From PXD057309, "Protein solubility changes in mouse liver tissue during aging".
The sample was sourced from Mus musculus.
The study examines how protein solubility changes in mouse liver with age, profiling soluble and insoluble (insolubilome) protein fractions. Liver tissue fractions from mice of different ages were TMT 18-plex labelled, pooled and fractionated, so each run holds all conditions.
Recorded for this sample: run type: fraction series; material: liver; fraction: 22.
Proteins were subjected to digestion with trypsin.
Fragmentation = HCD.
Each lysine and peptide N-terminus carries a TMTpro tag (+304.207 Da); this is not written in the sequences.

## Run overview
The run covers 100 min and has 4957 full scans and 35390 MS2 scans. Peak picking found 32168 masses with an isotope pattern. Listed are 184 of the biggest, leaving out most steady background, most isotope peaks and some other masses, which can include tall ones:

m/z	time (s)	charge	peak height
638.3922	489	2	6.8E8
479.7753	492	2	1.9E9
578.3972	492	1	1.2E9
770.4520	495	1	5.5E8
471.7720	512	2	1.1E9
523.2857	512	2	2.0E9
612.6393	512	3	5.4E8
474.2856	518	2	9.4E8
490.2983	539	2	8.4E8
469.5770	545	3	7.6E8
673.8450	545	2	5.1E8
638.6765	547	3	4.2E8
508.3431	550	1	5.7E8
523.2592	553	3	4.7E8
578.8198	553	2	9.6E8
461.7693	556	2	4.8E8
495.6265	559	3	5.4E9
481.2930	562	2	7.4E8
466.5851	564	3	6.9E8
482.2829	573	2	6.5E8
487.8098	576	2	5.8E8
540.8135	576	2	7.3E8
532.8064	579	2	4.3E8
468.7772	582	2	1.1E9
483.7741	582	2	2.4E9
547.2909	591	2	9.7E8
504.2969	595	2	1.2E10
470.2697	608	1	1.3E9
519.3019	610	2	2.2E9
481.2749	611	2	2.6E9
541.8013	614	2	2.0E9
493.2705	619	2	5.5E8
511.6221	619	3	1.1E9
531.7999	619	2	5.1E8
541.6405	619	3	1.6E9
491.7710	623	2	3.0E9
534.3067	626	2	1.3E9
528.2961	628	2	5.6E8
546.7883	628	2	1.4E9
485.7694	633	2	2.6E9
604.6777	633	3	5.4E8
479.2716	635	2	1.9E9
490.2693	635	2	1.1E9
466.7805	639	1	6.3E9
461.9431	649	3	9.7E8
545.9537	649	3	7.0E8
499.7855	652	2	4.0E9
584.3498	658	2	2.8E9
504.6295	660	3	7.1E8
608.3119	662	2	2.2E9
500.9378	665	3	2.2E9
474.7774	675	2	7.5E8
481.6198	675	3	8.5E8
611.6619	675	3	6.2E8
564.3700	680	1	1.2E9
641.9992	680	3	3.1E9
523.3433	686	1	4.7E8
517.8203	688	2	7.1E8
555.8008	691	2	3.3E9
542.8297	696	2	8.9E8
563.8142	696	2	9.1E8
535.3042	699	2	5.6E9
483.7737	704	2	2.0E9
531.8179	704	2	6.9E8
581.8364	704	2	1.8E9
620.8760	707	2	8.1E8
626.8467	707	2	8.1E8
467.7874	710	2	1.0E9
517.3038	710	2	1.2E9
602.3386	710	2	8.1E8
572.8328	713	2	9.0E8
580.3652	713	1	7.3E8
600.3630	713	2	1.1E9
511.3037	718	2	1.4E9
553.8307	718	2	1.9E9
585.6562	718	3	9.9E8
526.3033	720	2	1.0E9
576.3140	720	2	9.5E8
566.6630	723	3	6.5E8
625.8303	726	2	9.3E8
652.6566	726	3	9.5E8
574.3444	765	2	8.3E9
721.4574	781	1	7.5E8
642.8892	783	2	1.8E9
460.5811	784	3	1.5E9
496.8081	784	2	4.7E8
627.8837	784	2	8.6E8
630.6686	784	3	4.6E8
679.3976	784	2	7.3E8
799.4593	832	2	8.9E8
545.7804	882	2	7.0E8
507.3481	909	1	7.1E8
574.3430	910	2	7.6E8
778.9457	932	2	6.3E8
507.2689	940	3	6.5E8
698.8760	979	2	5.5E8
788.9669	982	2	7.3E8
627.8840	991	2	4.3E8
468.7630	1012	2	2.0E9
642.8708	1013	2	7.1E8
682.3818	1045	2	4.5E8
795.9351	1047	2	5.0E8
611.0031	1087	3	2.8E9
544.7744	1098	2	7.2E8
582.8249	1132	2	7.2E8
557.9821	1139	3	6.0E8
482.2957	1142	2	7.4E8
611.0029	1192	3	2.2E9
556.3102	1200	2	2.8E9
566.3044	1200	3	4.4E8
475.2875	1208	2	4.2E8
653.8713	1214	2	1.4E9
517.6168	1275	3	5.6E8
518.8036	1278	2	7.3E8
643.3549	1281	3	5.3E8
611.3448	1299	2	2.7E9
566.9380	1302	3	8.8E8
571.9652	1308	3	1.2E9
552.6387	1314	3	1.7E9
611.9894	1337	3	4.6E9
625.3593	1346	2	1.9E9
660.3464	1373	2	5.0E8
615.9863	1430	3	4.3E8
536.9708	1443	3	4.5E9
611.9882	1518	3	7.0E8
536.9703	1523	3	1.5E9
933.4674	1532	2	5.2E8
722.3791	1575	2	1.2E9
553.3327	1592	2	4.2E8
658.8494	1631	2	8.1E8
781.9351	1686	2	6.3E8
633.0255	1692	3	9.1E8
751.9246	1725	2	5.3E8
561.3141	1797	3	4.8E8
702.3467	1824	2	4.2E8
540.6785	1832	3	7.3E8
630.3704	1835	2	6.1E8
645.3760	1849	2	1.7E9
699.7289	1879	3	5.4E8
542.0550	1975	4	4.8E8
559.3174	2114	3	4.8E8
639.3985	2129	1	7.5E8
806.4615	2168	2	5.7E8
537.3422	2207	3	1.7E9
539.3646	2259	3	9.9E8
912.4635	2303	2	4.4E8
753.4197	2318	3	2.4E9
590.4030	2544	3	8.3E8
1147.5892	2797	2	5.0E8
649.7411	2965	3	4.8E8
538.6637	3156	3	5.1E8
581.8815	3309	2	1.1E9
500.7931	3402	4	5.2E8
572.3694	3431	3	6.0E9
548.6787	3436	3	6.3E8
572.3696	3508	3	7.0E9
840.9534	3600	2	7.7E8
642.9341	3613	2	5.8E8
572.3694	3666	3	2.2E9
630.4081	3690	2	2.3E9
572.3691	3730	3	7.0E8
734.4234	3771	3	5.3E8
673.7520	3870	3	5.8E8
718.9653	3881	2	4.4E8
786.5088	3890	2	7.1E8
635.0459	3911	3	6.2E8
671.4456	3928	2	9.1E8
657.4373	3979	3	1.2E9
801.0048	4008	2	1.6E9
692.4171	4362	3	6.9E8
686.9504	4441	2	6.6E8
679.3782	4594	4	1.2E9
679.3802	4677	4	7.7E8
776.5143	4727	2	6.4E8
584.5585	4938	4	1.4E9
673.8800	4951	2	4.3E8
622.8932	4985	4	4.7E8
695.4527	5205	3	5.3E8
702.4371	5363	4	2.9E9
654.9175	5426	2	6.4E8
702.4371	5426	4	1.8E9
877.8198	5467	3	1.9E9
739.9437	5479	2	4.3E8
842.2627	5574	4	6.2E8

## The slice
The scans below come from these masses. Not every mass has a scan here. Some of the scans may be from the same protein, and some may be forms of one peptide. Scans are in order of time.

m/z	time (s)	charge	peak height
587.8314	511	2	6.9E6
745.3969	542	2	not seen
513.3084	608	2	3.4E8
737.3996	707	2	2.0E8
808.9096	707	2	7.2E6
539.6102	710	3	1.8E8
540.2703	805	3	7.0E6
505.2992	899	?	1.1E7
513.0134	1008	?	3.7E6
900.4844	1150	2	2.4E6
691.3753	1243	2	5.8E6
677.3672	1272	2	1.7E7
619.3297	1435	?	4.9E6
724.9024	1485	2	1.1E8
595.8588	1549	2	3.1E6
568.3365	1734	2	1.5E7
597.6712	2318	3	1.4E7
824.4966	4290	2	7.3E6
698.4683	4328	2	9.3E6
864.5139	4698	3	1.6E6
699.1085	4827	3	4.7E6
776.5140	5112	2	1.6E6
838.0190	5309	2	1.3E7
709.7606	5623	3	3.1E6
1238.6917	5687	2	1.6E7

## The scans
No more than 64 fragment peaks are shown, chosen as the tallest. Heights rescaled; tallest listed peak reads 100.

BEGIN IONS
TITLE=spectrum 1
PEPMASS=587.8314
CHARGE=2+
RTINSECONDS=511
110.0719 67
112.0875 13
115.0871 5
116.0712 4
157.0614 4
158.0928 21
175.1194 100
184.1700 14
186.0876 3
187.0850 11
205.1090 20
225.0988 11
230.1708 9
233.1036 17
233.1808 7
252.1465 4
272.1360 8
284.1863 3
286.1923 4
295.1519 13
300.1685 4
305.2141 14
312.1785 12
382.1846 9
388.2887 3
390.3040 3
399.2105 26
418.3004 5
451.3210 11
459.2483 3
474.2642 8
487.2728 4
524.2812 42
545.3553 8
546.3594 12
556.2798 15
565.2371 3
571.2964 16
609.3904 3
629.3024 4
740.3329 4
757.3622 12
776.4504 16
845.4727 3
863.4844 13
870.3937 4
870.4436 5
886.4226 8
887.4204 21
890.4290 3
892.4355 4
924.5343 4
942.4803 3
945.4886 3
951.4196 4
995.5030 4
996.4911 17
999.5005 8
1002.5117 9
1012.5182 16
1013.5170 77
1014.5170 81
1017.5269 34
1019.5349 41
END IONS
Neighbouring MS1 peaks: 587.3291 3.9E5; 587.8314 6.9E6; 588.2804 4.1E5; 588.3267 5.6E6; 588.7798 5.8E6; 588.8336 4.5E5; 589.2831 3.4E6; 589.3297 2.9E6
Top candidate: IQTESHR
Estimated confidence: secure, 99%
Alternative assignments: nothing close
Protein: LEM domain-containing protein 2 (Lemd2, Q6DVA0)
Peaks accounted for: 175.1194 = y1, 110.0719 = H immonium, 399.2105 = y3, 158.0928 = y1-NH3, 776.4504 = b4, 305.2141 = whole tag, 295.1519 = y2-NH3, 112.0875 = R-NH3 immonium, 863.4844 = b5, 312.1785 = y2, 757.3622 = y6, 546.3594 = b2, 382.1846 = y3-NH3, 418.3004 = b1, 740.3329 = y6-NH3, 629.3024 = y5, 845.4727 = b5-H2O, 390.3040 = a1

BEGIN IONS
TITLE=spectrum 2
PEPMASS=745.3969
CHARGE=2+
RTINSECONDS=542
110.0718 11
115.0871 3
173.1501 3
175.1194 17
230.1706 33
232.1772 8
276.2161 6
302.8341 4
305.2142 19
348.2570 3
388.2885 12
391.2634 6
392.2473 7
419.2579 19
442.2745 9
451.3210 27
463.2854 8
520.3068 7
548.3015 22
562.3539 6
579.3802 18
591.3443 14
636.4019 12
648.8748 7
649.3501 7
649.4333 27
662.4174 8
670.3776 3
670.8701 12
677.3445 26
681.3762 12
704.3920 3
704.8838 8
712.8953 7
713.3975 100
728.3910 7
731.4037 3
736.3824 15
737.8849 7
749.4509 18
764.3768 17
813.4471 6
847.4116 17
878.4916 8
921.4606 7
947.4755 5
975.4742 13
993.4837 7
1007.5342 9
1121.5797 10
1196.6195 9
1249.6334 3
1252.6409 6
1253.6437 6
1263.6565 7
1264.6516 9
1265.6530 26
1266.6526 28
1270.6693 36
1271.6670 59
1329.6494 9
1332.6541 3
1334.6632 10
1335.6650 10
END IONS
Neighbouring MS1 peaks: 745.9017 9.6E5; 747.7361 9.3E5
Top candidate: NEESM[+15.9949]QK
Estimated confidence: secure, 99%
Alternative assignments: nothing close
Protein: Cytochrome P450 7B1 (Cyp7b1, Q60991)
Peaks accounted for: 713.3975 = precursor-CH4SO++, 451.3210 = y1, 677.3445 = b3, 548.3015 = b2, 305.2142 = whole tag, 419.2579 = b1, 579.3802 = y2, 749.4509 = y4-CH4SO, 764.3768 = b4, 847.4116 = b5-CH4SO, 736.3824 = a4, 975.4742 = b6-CH4SO, 1007.5342 = y6-CH4SO, 878.4916 = y5-CH4SO, 662.4174 = y3-CH4SO, 520.3068 = a2, 649.3501 = a3, 391.2634 = a1, 562.3539 = y2-NH3, 813.4471 = y4

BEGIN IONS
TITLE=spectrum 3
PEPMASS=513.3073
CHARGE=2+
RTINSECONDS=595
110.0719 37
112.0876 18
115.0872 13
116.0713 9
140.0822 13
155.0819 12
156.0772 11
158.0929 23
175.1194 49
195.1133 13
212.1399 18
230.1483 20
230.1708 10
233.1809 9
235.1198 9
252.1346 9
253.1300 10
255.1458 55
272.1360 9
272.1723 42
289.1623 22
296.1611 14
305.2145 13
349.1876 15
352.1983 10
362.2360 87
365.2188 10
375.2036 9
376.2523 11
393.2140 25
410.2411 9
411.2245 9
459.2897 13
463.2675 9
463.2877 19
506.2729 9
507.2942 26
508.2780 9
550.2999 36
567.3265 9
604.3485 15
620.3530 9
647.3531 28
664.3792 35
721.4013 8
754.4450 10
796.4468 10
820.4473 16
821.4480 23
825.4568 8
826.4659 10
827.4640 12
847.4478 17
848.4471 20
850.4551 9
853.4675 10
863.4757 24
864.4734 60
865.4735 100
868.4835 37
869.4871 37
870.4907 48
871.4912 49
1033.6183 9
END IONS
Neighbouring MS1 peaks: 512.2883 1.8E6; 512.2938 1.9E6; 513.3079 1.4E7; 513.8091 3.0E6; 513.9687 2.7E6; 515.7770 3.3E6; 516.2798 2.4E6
Top candidate: GPPPTPR
Estimated confidence: probable, 90%
Alternative assignments: nothing close
Protein: Asialoglycoprotein receptor 1 (Asgr1, P34927) (or a close relative)
Peaks accounted for: 362.2360 = b1, 255.1458 = y2-NH3, 175.1194 = y1, 272.1723 = y2, 550.2999 = y5-NH3, 664.3792 = y6, 647.3531 = y6-NH3, 393.2140 = internal PPPT, 158.0929 = y1-NH3, 112.0876 = R-NH3 immonium, 296.1611 = internal PPT, 459.2897 = b2, 305.2145 = whole tag, 754.4450 = b5, 567.3265 = y5

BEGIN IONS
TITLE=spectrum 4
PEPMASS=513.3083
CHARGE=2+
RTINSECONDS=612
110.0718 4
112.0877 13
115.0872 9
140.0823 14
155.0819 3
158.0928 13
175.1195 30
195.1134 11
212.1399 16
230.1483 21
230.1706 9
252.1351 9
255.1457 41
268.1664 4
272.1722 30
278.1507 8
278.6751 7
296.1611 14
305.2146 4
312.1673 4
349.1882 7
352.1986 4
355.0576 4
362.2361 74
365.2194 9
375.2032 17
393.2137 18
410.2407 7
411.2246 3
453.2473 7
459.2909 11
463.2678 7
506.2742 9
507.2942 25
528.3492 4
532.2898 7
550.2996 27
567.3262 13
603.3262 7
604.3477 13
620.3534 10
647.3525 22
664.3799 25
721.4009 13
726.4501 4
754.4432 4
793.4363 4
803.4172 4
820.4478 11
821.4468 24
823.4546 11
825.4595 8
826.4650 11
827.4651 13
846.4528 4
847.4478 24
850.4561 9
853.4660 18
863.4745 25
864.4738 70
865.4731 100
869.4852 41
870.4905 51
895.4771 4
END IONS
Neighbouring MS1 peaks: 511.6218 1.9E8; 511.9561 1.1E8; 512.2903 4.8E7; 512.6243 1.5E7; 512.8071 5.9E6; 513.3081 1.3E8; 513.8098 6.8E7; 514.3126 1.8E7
The same precursor as scan 3 and at about the same time. The peaks in common include scan 3's b1, b2, b5, y1, y2, y5 and y6.
Top candidate: GPPPTPR
Estimated confidence: probable, 90%
Alternative assignments: nothing close
Protein: Asialoglycoprotein receptor 1 (Asgr1, P34927) (or a close relative)
Peaks accounted for: 362.2361 = b1, 255.1457 = y2-NH3, 175.1195 = y1, 272.1722 = y2, 550.2996 = y5-NH3, 664.3799 = y6, 647.3525 = y6-NH3, 393.2137 = internal PPPT, 296.1611 = internal PPT, 567.3262 = y5, 158.0928 = y1-NH3, 112.0877 = R-NH3 immonium, 459.2909 = b2, 278.1507 = internal PPT-H2O, 453.2473 = y4-NH3, 305.2146 = whole tag, 754.4432 = b5, 726.4501 = a5, 528.3492 = a3

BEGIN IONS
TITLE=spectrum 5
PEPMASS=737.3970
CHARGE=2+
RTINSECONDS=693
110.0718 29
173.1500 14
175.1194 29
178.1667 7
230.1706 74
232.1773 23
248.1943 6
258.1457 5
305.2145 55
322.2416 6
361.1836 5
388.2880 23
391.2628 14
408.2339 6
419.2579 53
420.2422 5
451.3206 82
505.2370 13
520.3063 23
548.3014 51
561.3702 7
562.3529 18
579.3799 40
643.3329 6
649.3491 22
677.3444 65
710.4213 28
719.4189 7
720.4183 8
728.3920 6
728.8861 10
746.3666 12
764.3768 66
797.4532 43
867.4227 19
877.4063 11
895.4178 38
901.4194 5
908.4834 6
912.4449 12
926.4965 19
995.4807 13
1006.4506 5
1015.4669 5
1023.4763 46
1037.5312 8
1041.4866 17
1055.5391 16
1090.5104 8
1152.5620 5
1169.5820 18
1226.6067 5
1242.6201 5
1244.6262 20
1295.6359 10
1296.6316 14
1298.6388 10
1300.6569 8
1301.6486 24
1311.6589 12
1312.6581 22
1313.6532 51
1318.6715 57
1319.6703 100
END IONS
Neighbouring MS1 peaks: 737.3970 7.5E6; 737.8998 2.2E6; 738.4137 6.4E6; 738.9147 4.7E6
Against scan 2, this peptide measures about 16.00 Da lighter. Recurring here: scan 2's b1, b2, b3, b4, y1 and y2. Shifted by that mass: scan 2's y4 to 797.4532.
Top candidate: NEESMQK
Estimated confidence: secure, 99%
Alternative assignments: nothing close
Protein: Cytochrome P450 7B1 (Cyp7b1, Q60991)
Peaks accounted for: 451.3206 = y1, 764.3768 = b4, 677.3444 = b3, 305.2145 = whole tag, 419.2579 = b1, 548.3014 = b2, 1023.4763 = b6, 797.4532 = y4, 579.3799 = y2, 895.4178 = b5, 710.4213 = y3, 520.3063 = a2, 649.3491 = a3, 926.4965 = y5, 867.4227 = a5, 562.3529 = y2-NH3, 1055.5391 = y6, 391.2628 = a1, 995.4807 = a6, 746.3666 = b4-H2O, 877.4063 = b5-H2O, 728.8861 = precursor-NH3++, 1037.5312 = y6-H2O, 561.3702 = y2-H2O, 908.4834 = y5-H2O, 728.3920 = precursor-H2O++, 1006.4506 = b6-NH3

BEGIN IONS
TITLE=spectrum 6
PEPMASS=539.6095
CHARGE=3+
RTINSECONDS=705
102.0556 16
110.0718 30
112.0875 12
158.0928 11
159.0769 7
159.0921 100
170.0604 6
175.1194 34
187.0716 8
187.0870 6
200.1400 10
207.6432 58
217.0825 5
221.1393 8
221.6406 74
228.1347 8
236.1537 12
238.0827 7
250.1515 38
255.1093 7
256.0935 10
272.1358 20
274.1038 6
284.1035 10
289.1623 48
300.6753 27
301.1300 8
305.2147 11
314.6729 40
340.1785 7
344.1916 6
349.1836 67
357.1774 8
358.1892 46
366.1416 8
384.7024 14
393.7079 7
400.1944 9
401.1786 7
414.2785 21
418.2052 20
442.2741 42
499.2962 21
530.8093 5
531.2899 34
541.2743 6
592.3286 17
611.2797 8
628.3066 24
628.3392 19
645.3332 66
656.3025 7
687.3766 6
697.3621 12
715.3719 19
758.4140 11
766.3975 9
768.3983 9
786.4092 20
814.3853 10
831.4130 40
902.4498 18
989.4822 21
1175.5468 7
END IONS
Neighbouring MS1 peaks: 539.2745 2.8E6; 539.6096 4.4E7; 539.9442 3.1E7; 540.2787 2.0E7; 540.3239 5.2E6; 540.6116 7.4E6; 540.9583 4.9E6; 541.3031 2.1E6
Top candidate: HGESAWNLENR
Estimated confidence: secure, 99%
Alternative assignments: nothing close
Protein: Phosphoglycerate mutase 1 (Pgam1, Q9DBJ1)
Peaks accounted for: 159.0921 = W immonium, 221.6406 = b1++, 349.1836 = b4-H2O++, 645.3332 = y5, 289.1623 = y2, 358.1892 = b4++, 442.2741 = b1, 314.6729 = b3++, 831.4130 = y6, 250.1515 = b2++, 531.2899 = y4, 175.1194 = y1, 110.0718 = H immonium, 628.3066 = y5-NH3, 989.4822 = y8, 414.2785 = a1, 499.2962 = b2, 418.2052 = y3, 272.1358 = y2-NH3, 786.4092 = b5, 628.3392 = b3, 715.3719 = b4, 902.4498 = y7, 102.0556 = E immonium, 384.7024 = b5-H2O++, 697.3621 = b4-H2O, 112.0875 = R-NH3 immonium, 758.4140 = a5, 158.0928 = y1-NH3, 305.2147 = whole tag, 256.0935 = internal GES-H2O, 200.1400 = internal NL-CO, 814.3853 = y6-NH3, 768.3983 = b5-H2O, 400.1944 = y3-H2O, 228.1347 = internal NL, 187.0716 = internal GE, 301.1300 = internal WN, 357.1774 = internal NLE, 393.7079 = b5++, 1175.5468 = y10, 401.1786 = y3-NH3, 159.0769 = internal SA, 687.3766 = a4, 274.1038 = internal GES, 217.0825 = internal ES

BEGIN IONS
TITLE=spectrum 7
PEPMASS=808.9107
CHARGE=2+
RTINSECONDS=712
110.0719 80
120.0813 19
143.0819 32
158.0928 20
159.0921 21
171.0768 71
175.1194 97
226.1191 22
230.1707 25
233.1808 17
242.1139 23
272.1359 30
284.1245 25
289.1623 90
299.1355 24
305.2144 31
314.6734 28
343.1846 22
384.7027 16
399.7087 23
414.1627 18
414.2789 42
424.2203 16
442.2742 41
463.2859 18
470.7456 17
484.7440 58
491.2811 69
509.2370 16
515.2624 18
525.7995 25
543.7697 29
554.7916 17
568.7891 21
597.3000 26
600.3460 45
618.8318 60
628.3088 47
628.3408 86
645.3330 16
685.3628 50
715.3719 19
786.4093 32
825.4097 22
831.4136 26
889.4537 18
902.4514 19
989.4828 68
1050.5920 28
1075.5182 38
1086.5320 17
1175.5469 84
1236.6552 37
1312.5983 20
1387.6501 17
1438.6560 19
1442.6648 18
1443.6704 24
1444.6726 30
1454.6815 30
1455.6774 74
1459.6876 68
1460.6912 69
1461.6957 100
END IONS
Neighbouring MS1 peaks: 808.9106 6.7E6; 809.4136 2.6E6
The same neutral mass as scan 6, in a different charge state and at about the same time. Shared peaks include that scan's b5, y1, y2, y5, y6, y7, y8 and y10.
Top candidate: HGESAWNLENR
Estimated confidence: secure, 99%
Alternative assignments: nothing close
Protein: Phosphoglycerate mutase 1 (Pgam1, Q9DBJ1)
Peaks accounted for: 175.1194 = y1, 289.1623 = y2, 628.3408 = b3, 1175.5469 = y10, 110.0719 = H immonium, 989.4828 = y8, 628.3088 = y5-NH3, 600.3460 = a3, 414.2789 = a1, 442.2742 = b1, 786.4093 = b5, 305.2144 = whole tag, 272.1359 = y2-NH3, 543.7697 = b7++, 831.4136 = y6, 159.0921 = W immonium, 158.0928 = y1-NH3, 715.3719 = b4, 902.4514 = y7, 1086.5320 = b7, 384.7027 = b5-H2O++, 645.3330 = y5

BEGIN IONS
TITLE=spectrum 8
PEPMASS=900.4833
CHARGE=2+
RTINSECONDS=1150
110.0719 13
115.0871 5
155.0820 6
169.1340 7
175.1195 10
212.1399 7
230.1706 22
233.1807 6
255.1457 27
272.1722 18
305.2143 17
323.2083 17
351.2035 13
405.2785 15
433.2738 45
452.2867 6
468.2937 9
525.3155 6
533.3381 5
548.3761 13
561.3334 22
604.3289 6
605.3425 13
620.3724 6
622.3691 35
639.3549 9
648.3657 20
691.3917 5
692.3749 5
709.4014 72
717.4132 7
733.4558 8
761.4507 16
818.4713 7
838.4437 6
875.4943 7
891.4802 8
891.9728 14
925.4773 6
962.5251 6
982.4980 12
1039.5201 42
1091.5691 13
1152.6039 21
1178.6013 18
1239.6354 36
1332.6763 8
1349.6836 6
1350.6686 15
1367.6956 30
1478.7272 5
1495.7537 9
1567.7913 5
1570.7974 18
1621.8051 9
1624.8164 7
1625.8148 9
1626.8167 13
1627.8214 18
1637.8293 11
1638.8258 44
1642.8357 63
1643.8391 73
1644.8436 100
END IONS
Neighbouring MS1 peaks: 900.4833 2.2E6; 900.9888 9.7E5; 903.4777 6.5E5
Top candidate: QQSLGGSESPGPVPR
Estimated confidence: secure, 99%
Alternative assignments: nothing close
Protein: FHF complex subunit HOOK-interacting protein 1B (Fhip1b, Q3U2I3)
Peaks accounted for: 709.4014 = y7, 433.2738 = b1, 1039.5201 = y11, 1239.6354 = y13, 622.3691 = y6, 1367.6956 = y14, 255.1457 = y2-NH3, 561.3334 = b2, 1152.6039 = y12, 648.3657 = b3, 1178.6013 = b9, 272.1722 = y2, 305.2143 = whole tag, 761.4507 = b4, 1350.6686 = y14-NH3, 405.2785 = a1, 891.9728 = precursor-NH3++, 1091.5691 = b8, 605.3425 = y6-NH3, 351.2035 = internal PGPV, 982.4980 = y10, 175.1195 = y1, 468.2937 = y4, 733.4558 = a4, 1332.6763 = b11, 891.4802 = precursor-H2O++, 875.4943 = b6, 818.4713 = b5, 962.5251 = b7, 525.3155 = y5, 1349.6836 = y14-H2O, 838.4437 = y8, 155.0820 = internal PG, 925.4773 = y9, 620.3724 = a3, 533.3381 = a2, 691.3917 = y7-H2O, 692.3749 = y7-NH3

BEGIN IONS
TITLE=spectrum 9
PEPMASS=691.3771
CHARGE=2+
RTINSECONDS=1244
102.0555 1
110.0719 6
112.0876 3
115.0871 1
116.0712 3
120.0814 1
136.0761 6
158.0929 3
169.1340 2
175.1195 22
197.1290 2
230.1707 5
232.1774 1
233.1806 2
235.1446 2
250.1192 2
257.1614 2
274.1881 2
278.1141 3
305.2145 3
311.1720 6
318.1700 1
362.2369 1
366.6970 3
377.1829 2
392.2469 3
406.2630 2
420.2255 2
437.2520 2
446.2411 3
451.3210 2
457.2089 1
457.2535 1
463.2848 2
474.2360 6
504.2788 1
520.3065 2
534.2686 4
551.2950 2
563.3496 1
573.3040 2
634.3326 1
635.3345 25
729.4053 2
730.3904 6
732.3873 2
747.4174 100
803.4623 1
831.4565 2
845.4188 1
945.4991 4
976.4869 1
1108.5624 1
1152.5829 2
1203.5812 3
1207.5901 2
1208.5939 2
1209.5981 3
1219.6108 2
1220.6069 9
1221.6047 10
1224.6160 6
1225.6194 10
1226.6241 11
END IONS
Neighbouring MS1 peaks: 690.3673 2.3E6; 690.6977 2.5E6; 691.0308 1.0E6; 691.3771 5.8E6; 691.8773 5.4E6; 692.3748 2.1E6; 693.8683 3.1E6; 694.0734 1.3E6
Top candidate: TNDPNTLFR
Estimated confidence: uncertain, 60%
Alternative assignments: nothing close
Protein: RasGAP-activating-like protein 1 (Rasal1, Q9Z268), if the peptide is right
Peaks accounted for: 747.4174 = y6, 635.3345 = b3, 175.1195 = y1, 730.3904 = y6-NH3, 305.2145 = whole tag, 158.0929 = y1-NH3, 112.0876 = R-NH3 immonium, 573.3040 = internal PNTLF, 520.3065 = b2, 406.2630 = b1, 729.4053 = y6-H2O, 732.3873 = b4, 120.0814 = F immonium, 845.4188 = y7-NH3, 976.4869 = y8

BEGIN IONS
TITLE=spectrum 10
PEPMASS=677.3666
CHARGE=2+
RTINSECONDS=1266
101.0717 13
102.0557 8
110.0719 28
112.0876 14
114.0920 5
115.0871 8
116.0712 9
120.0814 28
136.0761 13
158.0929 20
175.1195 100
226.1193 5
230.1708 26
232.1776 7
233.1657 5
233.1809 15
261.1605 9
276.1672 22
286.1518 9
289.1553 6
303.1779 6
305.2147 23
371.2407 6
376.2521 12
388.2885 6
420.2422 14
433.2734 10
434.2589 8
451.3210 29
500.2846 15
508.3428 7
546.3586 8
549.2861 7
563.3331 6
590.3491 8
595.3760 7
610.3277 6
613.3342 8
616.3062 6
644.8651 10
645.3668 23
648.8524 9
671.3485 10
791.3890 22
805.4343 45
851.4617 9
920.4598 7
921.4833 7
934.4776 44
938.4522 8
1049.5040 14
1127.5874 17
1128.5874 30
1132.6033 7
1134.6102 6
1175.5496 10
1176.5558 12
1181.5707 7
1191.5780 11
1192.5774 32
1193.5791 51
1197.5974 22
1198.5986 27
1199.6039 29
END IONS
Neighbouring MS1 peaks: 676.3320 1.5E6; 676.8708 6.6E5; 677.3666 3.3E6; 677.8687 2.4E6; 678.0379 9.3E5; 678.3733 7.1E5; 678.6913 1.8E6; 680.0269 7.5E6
Top candidate: DEQNFLQR
Estimated confidence: probable, 90%
Alternative assignments: nothing close
Protein: Asialoglycoprotein receptor 1 (Asgr1, P34927)
Peaks accounted for: 175.1195 = y1, 805.4343 = y6, 934.4776 = y7, 120.0814 = F immonium, 305.2147 = whole tag, 791.3890 = b4, 158.0929 = y1-NH3, 112.0876 = R-NH3 immonium, 420.2422 = b1, 101.0717 = Q immonium, 286.1518 = y2-NH3, 938.4522 = b5, 102.0557 = E immonium, 549.2861 = b2, 303.1779 = y2, 563.3331 = y4

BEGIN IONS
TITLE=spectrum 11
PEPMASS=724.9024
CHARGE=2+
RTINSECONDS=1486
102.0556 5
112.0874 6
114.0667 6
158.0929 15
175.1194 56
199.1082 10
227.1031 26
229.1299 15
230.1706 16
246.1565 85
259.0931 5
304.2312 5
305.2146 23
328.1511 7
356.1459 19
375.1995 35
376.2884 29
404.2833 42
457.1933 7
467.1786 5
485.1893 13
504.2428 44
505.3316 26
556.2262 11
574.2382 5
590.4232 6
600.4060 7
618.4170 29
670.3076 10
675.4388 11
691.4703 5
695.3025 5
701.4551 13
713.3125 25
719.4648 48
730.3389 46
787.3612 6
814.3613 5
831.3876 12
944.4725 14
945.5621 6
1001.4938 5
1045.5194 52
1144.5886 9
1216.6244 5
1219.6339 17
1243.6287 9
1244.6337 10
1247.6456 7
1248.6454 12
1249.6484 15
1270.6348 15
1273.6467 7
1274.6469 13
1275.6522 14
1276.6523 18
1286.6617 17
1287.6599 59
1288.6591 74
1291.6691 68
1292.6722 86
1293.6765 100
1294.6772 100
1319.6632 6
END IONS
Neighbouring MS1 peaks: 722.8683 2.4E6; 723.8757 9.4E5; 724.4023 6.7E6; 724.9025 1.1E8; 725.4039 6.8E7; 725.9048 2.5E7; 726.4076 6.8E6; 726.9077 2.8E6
Top candidate: VTLTPEEEAR
Estimated confidence: secure, 99%
Alternative assignments: nothing close
Protein: L-lactate dehydrogenase A chain (Ldha, P06151)
Peaks accounted for: 246.1565 = y2, 175.1194 = y1, 1045.5194 = y9, 719.4648 = b4, 730.3389 = y6, 504.2428 = y4, 404.2833 = b1, 375.1995 = y3, 376.2884 = a1, 618.4170 = b3, 505.3316 = b2, 227.1031 = internal PE, 713.3125 = y6-NH3, 305.2146 = whole tag, 356.1459 = internal PEE, 158.0929 = y1-NH3, 229.1299 = y2-NH3, 944.4725 = y8, 485.1893 = internal PEEE, 701.4551 = b4-H2O, 831.3876 = y7, 556.2262 = internal PEEEA, 199.1082 = internal TP, 457.1933 = internal TPEE, 600.4060 = b3-H2O, 328.1511 = internal TPE, 112.0874 = R-NH3 immonium, 590.4232 = a3, 945.5621 = b6, 259.0931 = internal EE, 691.4703 = a4, 814.3613 = y7-NH3, 102.0556 = E immonium

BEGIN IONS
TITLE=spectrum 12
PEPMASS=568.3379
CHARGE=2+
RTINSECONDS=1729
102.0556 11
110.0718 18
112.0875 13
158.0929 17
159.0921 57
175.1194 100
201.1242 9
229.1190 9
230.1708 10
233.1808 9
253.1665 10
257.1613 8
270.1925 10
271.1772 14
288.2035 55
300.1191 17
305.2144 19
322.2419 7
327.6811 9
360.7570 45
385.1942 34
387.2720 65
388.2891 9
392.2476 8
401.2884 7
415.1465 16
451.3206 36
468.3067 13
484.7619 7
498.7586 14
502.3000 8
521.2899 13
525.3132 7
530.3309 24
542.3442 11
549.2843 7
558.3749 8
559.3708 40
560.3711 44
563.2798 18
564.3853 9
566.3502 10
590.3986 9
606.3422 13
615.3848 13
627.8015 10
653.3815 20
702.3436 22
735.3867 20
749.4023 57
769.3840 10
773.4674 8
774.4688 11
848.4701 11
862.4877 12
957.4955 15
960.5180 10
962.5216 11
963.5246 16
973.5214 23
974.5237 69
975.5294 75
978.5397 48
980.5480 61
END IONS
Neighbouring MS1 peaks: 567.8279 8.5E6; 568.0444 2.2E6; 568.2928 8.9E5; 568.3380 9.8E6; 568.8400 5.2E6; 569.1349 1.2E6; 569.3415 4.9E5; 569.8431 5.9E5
Top candidate: SELDIVR
Estimated confidence: uncertain, 55%
Alternative assignments: TDLDVIR (outside chance, 35%)
Protein: TOM1-like protein 2 (Tom1l2, Q5SRX1), if the peptide is right
Peaks accounted for, taking the likeliest candidate: 175.1194 = y1, 387.2720 = y3, 749.4023 = b4, 305.2144 = whole tag, 158.0929 = y1-NH3, 521.2899 = b2, 615.3848 = y5, 112.0875 = R-NH3 immonium, 862.4877 = b5, 102.0556 = E immonium, 257.1613 = y2-NH3, 502.3000 = y4, 392.2476 = b1
Probable second peptide in the scan: SVDEIIR (2+), giving 288.2035 = y2, 401.2884 = y3, 530.3309 = y4, 606.3422 = b3, 735.3867 = b4, 848.4701 = b5

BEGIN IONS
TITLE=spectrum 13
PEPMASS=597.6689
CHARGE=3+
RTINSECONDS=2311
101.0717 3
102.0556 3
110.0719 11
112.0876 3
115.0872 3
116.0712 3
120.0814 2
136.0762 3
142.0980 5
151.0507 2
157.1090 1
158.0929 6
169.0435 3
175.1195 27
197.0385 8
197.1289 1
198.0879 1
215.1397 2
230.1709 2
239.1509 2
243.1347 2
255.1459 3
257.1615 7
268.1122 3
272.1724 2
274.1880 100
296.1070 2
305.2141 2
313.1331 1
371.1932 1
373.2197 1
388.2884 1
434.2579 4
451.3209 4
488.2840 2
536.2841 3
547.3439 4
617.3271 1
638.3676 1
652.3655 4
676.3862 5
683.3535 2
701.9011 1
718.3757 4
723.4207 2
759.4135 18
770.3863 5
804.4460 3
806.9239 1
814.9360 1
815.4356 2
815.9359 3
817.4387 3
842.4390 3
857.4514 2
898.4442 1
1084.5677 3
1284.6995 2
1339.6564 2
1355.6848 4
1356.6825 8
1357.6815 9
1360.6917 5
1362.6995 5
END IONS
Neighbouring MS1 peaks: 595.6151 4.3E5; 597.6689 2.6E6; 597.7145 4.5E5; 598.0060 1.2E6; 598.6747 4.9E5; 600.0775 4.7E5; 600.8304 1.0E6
Top candidate: ELEQLRTEVDVR
Estimated confidence: probable, 90%
Alternative assignments: nothing close
Protein: Plasmalemma vesicle-associated protein (Plvap, Q91VC4)
Peaks accounted for: 274.1880 = y2, 175.1195 = y1, 759.4135 = b10++, 257.1615 = y2-NH3, 158.0929 = y1-NH3, 676.3862 = b3, 434.2579 = b1, 652.3655 = b8++, 547.3439 = b2, 718.3757 = y6, 804.4460 = b4, 101.0717 = Q immonium, 102.0556 = E immonium, 112.0876 = R-NH3 immonium, 305.2141 = whole tag, 215.1397 = internal LE-CO, 857.4514 = y7-NH3, 243.1347 = internal LE, 488.2840 = y4, 157.1090 = y1-H2O, 617.3271 = y5, 371.1932 = internal LEQ, 701.9011 = b9++

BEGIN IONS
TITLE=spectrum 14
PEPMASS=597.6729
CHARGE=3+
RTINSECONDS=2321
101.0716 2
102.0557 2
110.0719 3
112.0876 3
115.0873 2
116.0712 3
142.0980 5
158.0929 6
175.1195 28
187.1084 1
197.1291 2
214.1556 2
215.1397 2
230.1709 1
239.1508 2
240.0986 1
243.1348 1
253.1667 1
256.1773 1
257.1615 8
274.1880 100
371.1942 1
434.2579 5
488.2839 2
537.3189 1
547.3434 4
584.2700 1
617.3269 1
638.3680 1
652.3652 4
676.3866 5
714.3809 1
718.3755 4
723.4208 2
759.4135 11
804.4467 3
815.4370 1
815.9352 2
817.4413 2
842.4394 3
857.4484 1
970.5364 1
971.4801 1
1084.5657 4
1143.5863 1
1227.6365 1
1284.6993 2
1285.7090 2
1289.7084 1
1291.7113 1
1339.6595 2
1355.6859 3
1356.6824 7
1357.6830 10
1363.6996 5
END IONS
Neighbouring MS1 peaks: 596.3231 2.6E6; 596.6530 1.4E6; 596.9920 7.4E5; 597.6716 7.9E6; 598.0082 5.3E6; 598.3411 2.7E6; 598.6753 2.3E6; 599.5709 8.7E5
Same precursor as scan 13 and at about the same time. Recurring here: scan 13's b4, b8++, b10++, y1, y2, y4, y5 and y6.
Top candidate: ELEQLRTEVDVR
Estimated confidence: secure, 99%
Alternative assignments: nothing close
Protein: Plasmalemma vesicle-associated protein (Plvap, Q91VC4)
Peaks accounted for: 274.1880 = y2, 175.1195 = y1, 759.4135 = b10++, 257.1615 = y2-NH3, 158.0929 = y1-NH3, 434.2579 = b1, 676.3866 = b3, 547.3434 = b2, 652.3652 = b8++, 718.3755 = y6, 804.4467 = b4, 112.0876 = R-NH3 immonium, 102.0557 = E immonium, 215.1397 = internal LE-CO, 1285.7090 = b8-H2O, 488.2839 = y4, 101.0716 = Q immonium, 537.3189 = b6++, 857.4484 = y7-NH3, 970.5364 = y8-NH3, 371.1942 = internal LEQ, 243.1348 = internal LE, 256.1773 = y2-H2O, 617.3269 = y5, 1227.6365 = y10-NH3

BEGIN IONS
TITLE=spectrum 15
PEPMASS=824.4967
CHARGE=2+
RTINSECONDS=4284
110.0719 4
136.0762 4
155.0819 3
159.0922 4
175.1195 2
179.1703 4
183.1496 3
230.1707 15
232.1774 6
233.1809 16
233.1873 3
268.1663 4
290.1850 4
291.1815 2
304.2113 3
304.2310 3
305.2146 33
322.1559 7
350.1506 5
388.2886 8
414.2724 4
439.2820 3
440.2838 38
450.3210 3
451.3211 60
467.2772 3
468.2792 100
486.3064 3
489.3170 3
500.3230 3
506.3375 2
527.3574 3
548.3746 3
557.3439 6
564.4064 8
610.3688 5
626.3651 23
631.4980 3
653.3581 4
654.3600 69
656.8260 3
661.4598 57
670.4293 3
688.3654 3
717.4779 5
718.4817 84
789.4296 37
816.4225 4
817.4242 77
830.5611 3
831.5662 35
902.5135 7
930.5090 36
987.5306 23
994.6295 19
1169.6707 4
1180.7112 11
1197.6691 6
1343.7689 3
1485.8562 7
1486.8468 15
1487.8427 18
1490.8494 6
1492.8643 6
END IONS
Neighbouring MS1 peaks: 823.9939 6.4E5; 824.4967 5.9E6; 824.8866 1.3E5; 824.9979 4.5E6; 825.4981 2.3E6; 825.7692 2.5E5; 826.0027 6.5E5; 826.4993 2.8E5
Top candidate: YWYLGPLK
Estimated confidence: secure, 99%
Alternative assignments: nothing close
Protein: Acylglycerol kinase, mitochondrial (Agk, Q9ESW4)
Peaks accounted for: 468.2792 = b1, 718.4817 = y4, 817.4242 = b3, 654.3600 = b2, 451.3211 = y1, 661.4598 = y3, 440.2838 = a1, 789.4296 = a3, 930.5090 = b4, 831.5662 = y5, 305.2146 = whole tag, 626.3651 = a2, 987.5306 = b5, 994.6295 = y6, 1180.7112 = y7, 564.4064 = y2, 902.5135 = a4, 322.1559 = internal WY-CO, 1197.6691 = b7, 350.1506 = internal WY, 136.0762 = Y immonium, 268.1663 = internal LGP, 159.0922 = W immonium, 1169.6707 = a7, 155.0819 = internal GP

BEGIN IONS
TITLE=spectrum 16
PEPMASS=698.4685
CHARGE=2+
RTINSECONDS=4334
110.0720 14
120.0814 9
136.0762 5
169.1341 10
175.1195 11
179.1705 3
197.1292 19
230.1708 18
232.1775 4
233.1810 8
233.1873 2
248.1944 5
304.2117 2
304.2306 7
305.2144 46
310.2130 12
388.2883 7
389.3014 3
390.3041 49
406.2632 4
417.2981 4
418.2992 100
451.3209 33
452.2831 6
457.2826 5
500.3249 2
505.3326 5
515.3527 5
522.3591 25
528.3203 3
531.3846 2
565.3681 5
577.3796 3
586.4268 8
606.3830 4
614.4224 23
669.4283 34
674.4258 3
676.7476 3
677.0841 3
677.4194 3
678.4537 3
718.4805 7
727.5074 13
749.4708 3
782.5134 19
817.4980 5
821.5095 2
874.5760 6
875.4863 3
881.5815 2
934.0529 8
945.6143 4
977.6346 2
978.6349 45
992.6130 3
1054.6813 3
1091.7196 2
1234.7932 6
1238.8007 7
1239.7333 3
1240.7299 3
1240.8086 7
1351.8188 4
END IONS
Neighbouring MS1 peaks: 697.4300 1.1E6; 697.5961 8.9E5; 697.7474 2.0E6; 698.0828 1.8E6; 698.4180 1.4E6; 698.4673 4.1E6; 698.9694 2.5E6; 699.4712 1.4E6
Top candidate: LPVIFAK
Estimated confidence: secure, 99%
Alternative assignments: nothing close
Protein: EH domain-containing protein 2 (Ehd2, Q8BH64)
Peaks accounted for: 418.2992 = b1, 390.3041 = a1, 305.2144 = whole tag, 978.6349 = y6, 669.4283 = y3, 451.3209 = y1, 522.3591 = y2, 614.4224 = b3, 197.1292 = internal PV, 782.5134 = y4, 727.5074 = b4, 310.2130 = internal PVI, 169.1341 = internal PV-CO, 120.0814 = F immonium, 586.4268 = a3, 874.5760 = b5, 457.2826 = internal PVIF, 505.3326 = y2-NH3, 515.3527 = b2, 945.6143 = b6, 528.3203 = internal PVIFA, 881.5815 = y5

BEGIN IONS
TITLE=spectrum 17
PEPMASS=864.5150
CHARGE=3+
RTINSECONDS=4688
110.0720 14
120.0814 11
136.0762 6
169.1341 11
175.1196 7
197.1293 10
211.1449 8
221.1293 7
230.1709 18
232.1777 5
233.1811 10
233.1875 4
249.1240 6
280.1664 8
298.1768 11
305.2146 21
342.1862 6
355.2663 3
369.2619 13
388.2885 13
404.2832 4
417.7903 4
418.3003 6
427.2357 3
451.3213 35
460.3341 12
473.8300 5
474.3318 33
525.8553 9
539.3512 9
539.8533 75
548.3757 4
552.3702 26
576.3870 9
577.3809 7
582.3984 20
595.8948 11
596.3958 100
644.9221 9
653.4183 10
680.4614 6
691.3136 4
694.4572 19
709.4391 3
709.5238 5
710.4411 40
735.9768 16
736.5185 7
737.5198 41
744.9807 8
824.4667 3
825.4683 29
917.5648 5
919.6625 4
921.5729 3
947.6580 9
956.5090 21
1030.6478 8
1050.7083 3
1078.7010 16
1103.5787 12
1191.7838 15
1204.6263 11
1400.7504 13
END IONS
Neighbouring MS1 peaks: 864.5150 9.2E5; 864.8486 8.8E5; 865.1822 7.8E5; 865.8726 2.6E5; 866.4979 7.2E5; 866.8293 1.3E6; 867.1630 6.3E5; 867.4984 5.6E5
Top candidate: KPIMLPVTFMDGTTK
Estimated confidence: secure, 99%
Alternative assignments: nothing close
Protein: Unconventional myosin-VIIa (Myo7a, P97479)
Peaks accounted for: 596.3958 = b5++, 539.8533 = b4++, 737.5198 = b1, 710.4411 = y4, 451.3213 = y1, 474.3318 = b3++, 825.4683 = y5, 552.3702 = y2, 956.5090 = y6, 305.2146 = whole tag, 694.4572 = b7++, 735.9768 = b8-H2O++, 1078.7010 = b4, 1191.7838 = b5, 369.2619 = b1++, 1400.7504 = y10, 1103.5787 = y7, 1204.6263 = y8, 120.0814 = F immonium, 169.1341 = internal PV-CO, 298.1768 = internal PVT, 197.1293 = internal PV, 653.4183 = y3, 947.6580 = b3, 644.9221 = b6++, 211.1449 = internal PI, 280.1664 = internal PVT-H2O, 744.9807 = b8++, 221.1293 = internal TF-CO, 342.1862 = internal PIM, 249.1240 = internal TF, 709.5238 = a1, 691.3136 = internal PVTFMD, 919.6625 = a3, 417.7903 = b2++, 1050.7083 = a4

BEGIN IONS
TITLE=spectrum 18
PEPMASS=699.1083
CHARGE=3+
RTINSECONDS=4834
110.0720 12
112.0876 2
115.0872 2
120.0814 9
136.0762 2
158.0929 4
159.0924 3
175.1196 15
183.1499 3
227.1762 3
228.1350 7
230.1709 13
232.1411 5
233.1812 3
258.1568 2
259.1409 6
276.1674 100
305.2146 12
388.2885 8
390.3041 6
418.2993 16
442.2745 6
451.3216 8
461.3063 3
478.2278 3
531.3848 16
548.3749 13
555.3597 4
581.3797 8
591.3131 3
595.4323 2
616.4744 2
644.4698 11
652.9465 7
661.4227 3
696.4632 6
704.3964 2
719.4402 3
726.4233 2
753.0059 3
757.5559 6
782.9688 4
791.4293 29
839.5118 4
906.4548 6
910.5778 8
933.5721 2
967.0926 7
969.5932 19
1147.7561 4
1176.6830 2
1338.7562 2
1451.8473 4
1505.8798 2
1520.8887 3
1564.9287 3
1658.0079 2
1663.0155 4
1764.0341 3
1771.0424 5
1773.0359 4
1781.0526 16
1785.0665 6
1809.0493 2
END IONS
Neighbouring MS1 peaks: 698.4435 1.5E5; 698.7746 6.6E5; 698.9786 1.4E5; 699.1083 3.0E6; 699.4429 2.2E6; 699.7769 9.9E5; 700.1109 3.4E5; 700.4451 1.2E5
Top candidate: LLILKDSLISDTR
Estimated confidence: secure, 99%
Alternative assignments: nothing close
Protein: Interferon-induced very large GTPase 1 (Gvin1, Q80SU7)
Peaks accounted for: 276.1674 = y2, 791.4293 = y7, 418.2993 = b1, 531.3848 = b2, 175.1196 = y1, 305.2146 = whole tag, 644.4698 = b3, 910.5778 = b11++, 652.9465 = b6++, 696.4632 = b7++, 757.5559 = b4, 906.4548 = y8, 390.3041 = a1, 259.1409 = y2-NH3, 158.0929 = y1-NH3, 839.5118 = y12++, 1451.8473 = y10, 782.9688 = y11++, 661.4227 = internal LKD, 753.0059 = b8++, 1564.9287 = y11, 591.3131 = y5, 478.2278 = y4, 227.1762 = internal LI, 112.0876 = R-NH3 immonium, 704.3964 = y6, 1338.7562 = y9, 726.4233 = y10++, 616.4744 = a3, 258.1568 = y2-H2O, 595.4323 = b5++

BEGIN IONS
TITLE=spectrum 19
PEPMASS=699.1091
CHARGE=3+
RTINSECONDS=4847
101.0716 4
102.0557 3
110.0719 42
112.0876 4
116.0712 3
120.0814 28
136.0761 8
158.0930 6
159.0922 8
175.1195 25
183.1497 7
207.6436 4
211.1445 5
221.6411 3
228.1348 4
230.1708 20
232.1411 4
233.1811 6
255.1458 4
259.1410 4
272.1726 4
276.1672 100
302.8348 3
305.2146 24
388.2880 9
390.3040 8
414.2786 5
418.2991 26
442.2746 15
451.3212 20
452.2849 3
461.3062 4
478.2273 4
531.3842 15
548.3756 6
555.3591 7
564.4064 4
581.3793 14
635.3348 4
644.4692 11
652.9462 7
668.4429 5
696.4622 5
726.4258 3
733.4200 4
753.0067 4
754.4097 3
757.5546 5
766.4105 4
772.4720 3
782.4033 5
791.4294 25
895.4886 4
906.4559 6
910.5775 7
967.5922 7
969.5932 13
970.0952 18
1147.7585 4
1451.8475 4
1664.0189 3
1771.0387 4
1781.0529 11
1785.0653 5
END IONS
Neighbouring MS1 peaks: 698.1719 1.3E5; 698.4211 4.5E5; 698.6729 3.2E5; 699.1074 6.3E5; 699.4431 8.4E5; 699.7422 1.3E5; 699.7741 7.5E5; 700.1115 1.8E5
Same precursor as scan 18 and at about the same time. Shared peaks include that scan's b11++, y1, y2, y4, y7, y8, y10 and y10++.
Top candidate: LLILKDSLISDTR
Estimated confidence: secure, 99%
Alternative assignments: nothing close
Protein: Interferon-induced very large GTPase 1 (Gvin1, Q80SU7)
Peaks accounted for: 276.1672 = y2, 418.2991 = b1, 791.4294 = y7, 175.1195 = y1, 305.2146 = whole tag, 531.3842 = b2, 644.4692 = b3, 390.3040 = a1, 910.5775 = b11++, 652.9462 = b6++, 906.4559 = y8, 158.0930 = y1-NH3, 696.4622 = b7++, 757.5546 = b4, 753.0067 = b8++, 112.0876 = R-NH3 immonium, 259.1410 = y2-NH3, 1451.8475 = y10, 478.2273 = y4, 726.4258 = y10++

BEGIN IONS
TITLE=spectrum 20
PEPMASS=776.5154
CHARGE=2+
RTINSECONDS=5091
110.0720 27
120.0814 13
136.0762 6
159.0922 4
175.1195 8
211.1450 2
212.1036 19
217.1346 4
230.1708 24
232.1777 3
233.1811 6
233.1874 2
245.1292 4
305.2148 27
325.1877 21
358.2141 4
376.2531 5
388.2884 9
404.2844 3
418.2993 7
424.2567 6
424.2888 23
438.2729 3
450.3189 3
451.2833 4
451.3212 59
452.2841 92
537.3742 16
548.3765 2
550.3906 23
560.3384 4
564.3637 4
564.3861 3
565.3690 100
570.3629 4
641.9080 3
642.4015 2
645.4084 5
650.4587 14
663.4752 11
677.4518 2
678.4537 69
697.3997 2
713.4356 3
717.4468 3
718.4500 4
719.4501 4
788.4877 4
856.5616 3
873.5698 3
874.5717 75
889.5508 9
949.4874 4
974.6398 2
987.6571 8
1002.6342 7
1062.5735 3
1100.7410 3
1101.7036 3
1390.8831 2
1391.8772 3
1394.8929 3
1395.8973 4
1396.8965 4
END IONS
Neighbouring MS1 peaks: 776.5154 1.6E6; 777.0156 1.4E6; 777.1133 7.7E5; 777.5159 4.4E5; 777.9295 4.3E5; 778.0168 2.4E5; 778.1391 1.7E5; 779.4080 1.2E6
Top candidate: FIIPNIVK
Estimated confidence: secure, 99%
Alternative assignments: nothing close
Protein: L-lactate dehydrogenase A chain (Ldha, P06151)
Peaks accounted for: 565.3690 = b2, 452.2841 = b1, 874.5717 = y5, 678.4537 = b3, 451.3212 = y1, 305.2148 = whole tag, 550.3906 = y2, 424.2888 = a1, 325.1877 = internal IPN, 212.1036 = internal PN, 537.3742 = a2, 650.4587 = a3, 120.0814 = F immonium, 663.4752 = y3, 889.5508 = b5, 987.6571 = y6, 1002.6342 = b6, 424.2567 = internal PNIV, 1101.7036 = b7, 1100.7410 = y7, 438.2729 = internal IIPN, 974.6398 = a6, 211.1450 = internal IP

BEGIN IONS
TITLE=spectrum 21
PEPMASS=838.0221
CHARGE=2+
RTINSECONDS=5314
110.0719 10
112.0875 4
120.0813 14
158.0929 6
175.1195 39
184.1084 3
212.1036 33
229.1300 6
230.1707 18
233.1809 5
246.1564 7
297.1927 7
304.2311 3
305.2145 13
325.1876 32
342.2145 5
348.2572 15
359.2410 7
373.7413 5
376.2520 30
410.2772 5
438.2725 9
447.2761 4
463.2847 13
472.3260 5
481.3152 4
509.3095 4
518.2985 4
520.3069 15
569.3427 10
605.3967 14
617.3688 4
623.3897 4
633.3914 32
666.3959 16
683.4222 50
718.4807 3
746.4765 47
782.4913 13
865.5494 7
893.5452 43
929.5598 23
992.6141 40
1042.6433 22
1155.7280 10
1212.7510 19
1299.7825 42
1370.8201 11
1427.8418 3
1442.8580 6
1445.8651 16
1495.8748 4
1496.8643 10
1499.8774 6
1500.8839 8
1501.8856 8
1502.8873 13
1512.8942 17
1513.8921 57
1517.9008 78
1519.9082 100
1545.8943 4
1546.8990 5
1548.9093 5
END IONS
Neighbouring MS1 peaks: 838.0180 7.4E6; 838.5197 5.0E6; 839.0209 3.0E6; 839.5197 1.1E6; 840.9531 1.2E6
Top candidate: ASGLLFVPNILAR
Estimated confidence: secure, 99%
Alternative assignments: nothing close
Protein: Endonuclease G, mitochondrial (Endog, O08600)
Peaks accounted for: 683.4222 = y6, 746.4765 = b5, 893.5452 = b6, 1299.7825 = y12, 992.6141 = b7, 175.1195 = y1, 212.1036 = internal PN, 325.1876 = internal PNI, 633.3914 = b4, 376.2520 = b1, 929.5598 = y8, 1042.6433 = y9, 1212.7510 = y11, 666.3959 = y6-NH3, 348.2572 = a1, 520.3069 = b3, 605.3967 = a4, 120.0813 = F immonium, 305.2145 = whole tag, 782.4913 = y7, 463.2847 = b2, 569.3427 = y5-NH3, 1155.7280 = y10, 438.2725 = internal PNIL, 359.2410 = y3, 865.5494 = a6, 246.1564 = y2, 229.1300 = y2-NH3, 158.0929 = y1-NH3, 472.3260 = y4, 342.2145 = y6++, 112.0875 = R-NH3 immonium, 509.3095 = internal PNILA, 718.4807 = a5, 184.1084 = internal PN-CO

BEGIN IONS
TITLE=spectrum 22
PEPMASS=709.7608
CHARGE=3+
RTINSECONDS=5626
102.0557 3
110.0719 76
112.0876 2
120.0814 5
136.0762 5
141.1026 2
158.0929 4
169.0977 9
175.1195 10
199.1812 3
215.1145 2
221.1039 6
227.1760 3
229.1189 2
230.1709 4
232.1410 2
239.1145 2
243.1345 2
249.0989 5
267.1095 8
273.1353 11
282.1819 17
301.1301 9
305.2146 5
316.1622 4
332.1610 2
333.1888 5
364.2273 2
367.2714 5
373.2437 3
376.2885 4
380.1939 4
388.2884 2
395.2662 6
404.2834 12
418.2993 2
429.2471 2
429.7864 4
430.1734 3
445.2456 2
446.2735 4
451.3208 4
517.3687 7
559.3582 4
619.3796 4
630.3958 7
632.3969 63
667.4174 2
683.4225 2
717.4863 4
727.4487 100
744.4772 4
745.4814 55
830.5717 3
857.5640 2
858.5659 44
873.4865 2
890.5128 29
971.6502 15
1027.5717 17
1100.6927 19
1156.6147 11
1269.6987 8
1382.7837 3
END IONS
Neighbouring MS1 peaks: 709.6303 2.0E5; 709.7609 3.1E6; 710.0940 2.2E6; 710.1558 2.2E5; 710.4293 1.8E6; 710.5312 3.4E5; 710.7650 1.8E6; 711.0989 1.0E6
Top candidate: VLDILLEHYPALITGR
Estimated confidence: secure, 99%
Alternative assignments: nothing close
Protein: Testis-expressed protein 10 (Tex10, Q3URQ0)
Peaks accounted for: 727.4487 = y7, 110.0719 = H immonium, 632.3969 = b3, 745.4814 = b4, 858.5659 = b5, 890.5128 = y8, 1100.6927 = b7, 282.1819 = internal PAL, 1027.5717 = y9, 971.6502 = b6, 404.2834 = b1, 273.1353 = internal HY-CO, 1156.6147 = y10, 175.1195 = y1, 169.0977 = internal PA, 301.1301 = internal HY, 267.1095 = internal EH, 1269.6987 = y11, 517.3687 = b2, 630.3958 = y6, 395.2662 = internal PALI, 249.0989 = internal EH-H2O, 136.0762 = Y immonium, 333.1888 = y3, 305.2146 = whole tag, 619.3796 = b8++, 446.2735 = y4, 376.2885 = a1, 559.3582 = y5, 717.4863 = a4, 316.1622 = y3-NH3, 158.0929 = y1-NH3, 380.1939 = internal LEH, 430.1734 = internal EHY, 1382.7837 = y12, 830.5717 = a5, 227.1760 = internal IL, 199.1812 = internal IL-CO, 102.0557 = E immonium, 229.1189 = internal LD, 445.2456 = internal YPAL, 232.1410 = y2, 429.2471 = y4-NH3, 112.0876 = R-NH3 immonium, 239.1145 = internal EH-CO, 873.4865 = y8-NH3, 141.1026 = internal PA-CO, 243.1345 = internal LE, 332.1610 = internal YPA, 215.1145 = y2-NH3, 364.2273 = y7++

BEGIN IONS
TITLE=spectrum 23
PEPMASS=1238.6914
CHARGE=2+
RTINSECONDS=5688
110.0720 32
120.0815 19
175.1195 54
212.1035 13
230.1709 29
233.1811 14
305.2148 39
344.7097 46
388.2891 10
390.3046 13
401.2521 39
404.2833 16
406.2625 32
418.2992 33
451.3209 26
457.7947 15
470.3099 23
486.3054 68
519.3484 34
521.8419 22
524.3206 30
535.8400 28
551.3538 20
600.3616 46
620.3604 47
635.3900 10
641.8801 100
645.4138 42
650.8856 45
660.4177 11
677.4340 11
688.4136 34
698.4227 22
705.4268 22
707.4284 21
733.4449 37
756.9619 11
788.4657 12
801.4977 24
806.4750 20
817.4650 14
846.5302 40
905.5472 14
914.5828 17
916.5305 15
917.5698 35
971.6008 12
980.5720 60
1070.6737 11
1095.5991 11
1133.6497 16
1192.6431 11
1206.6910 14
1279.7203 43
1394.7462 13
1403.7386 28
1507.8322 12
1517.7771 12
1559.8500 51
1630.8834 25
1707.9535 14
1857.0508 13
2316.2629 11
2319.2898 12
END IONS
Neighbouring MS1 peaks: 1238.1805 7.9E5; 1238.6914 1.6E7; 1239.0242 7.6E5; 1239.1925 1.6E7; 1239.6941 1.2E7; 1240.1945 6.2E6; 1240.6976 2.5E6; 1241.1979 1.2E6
Top candidate: TLWTVLDAIDQM[+15.9949]WLPVVR
Estimated confidence: probable, 90%
Alternative assignments: nothing close
Protein: Phosphoglycerate mutase 1 (Pgam1, Q9DBJ1)
Peaks accounted for: 980.5720 = y8-CH4SO, 175.1195 = y1, 1279.7203 = y11-CH4SO, 305.2148 = whole tag, 519.3484 = b2, 406.2625 = b1, 470.3099 = y4, 705.4268 = b3, 806.4750 = b4, 1133.6497 = b7, 1206.6910 = precursor-CH4SO++, 1707.9535 = y15-CH4SO, 905.5472 = b5, 1394.7462 = y12-CH4SO, 788.4657 = b4-H2O, 1507.8322 = y13-CH4SO, 1095.5991 = y9-CH4SO, 677.4340 = a3

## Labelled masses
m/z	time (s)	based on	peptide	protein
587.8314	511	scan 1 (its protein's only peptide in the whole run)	IQTESHR	Lemd2 (rests on one peptide)
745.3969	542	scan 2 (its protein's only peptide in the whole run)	NEESM[+15.9949]QK	Cyp7b1 (rests on one peptide)
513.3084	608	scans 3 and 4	GPPPTPR	Asgr1 (or a close relative)
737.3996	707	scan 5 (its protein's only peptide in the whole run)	NEESMQK	Cyp7b1 (rests on one peptide)
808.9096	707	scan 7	HGESAWNLENR	Pgam1
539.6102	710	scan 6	HGESAWNLENR	Pgam1
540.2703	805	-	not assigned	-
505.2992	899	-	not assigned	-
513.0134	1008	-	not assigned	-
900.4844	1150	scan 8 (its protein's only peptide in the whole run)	QQSLGGSESPGPVPR	Fhip1b (rests on one peptide)
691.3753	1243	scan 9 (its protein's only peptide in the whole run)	TNDPNTLFR (uncertain)	Rasal1, if the peptide is right (rests on one peptide)
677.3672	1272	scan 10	DEQNFLQR	Asgr1
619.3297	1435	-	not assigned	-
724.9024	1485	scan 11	VTLTPEEEAR	Ldha
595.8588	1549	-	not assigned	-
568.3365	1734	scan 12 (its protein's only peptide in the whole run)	SELDIVR (uncertain)	Tom1l2, if the peptide is right (rests on one peptide)
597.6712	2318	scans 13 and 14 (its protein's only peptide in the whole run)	ELEQLRTEVDVR	Plvap (rests on one peptide)
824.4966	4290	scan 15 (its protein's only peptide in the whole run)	YWYLGPLK	Agk (rests on one peptide)
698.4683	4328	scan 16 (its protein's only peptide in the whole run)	LPVIFAK	Ehd2 (rests on one peptide)
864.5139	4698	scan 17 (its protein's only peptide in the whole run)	KPIMLPVTFMDGTTK	Myo7a (rests on one peptide)
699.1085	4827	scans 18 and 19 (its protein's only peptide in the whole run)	LLILKDSLISDTR	Gvin1 (rests on one peptide)
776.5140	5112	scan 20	FIIPNIVK	Ldha
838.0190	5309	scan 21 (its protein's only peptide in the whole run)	ASGLLFVPNILAR	Endog (rests on one peptide)
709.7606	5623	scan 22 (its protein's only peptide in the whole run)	VLDILLEHYPALITGR	Tex10 (rests on one peptide)
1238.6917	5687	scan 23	TLWTVLDAIDQM[+15.9949]WLPVVR	Pgam1

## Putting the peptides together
- Scans 3, 4 and 10: 2 peptides of Asialoglycoprotein receptor 1 (Asgr1, P34927). These scans cover residues 23-29 and 195-202 of its 284 residues. 1 of the peptides could also come from a close relative.
- Scans 6, 7 and 23: 2 peptides of Phosphoglycerate mutase 1 (Pgam1, Q9DBJ1). These scans cover residues 11-21 and 66-83 of its 254 residues.
- Scans 11 and 20: 2 peptides of L-lactate dehydrogenase A chain (Ldha, P06151). These scans cover residues 119-126 and 306-315 of its 332 residues.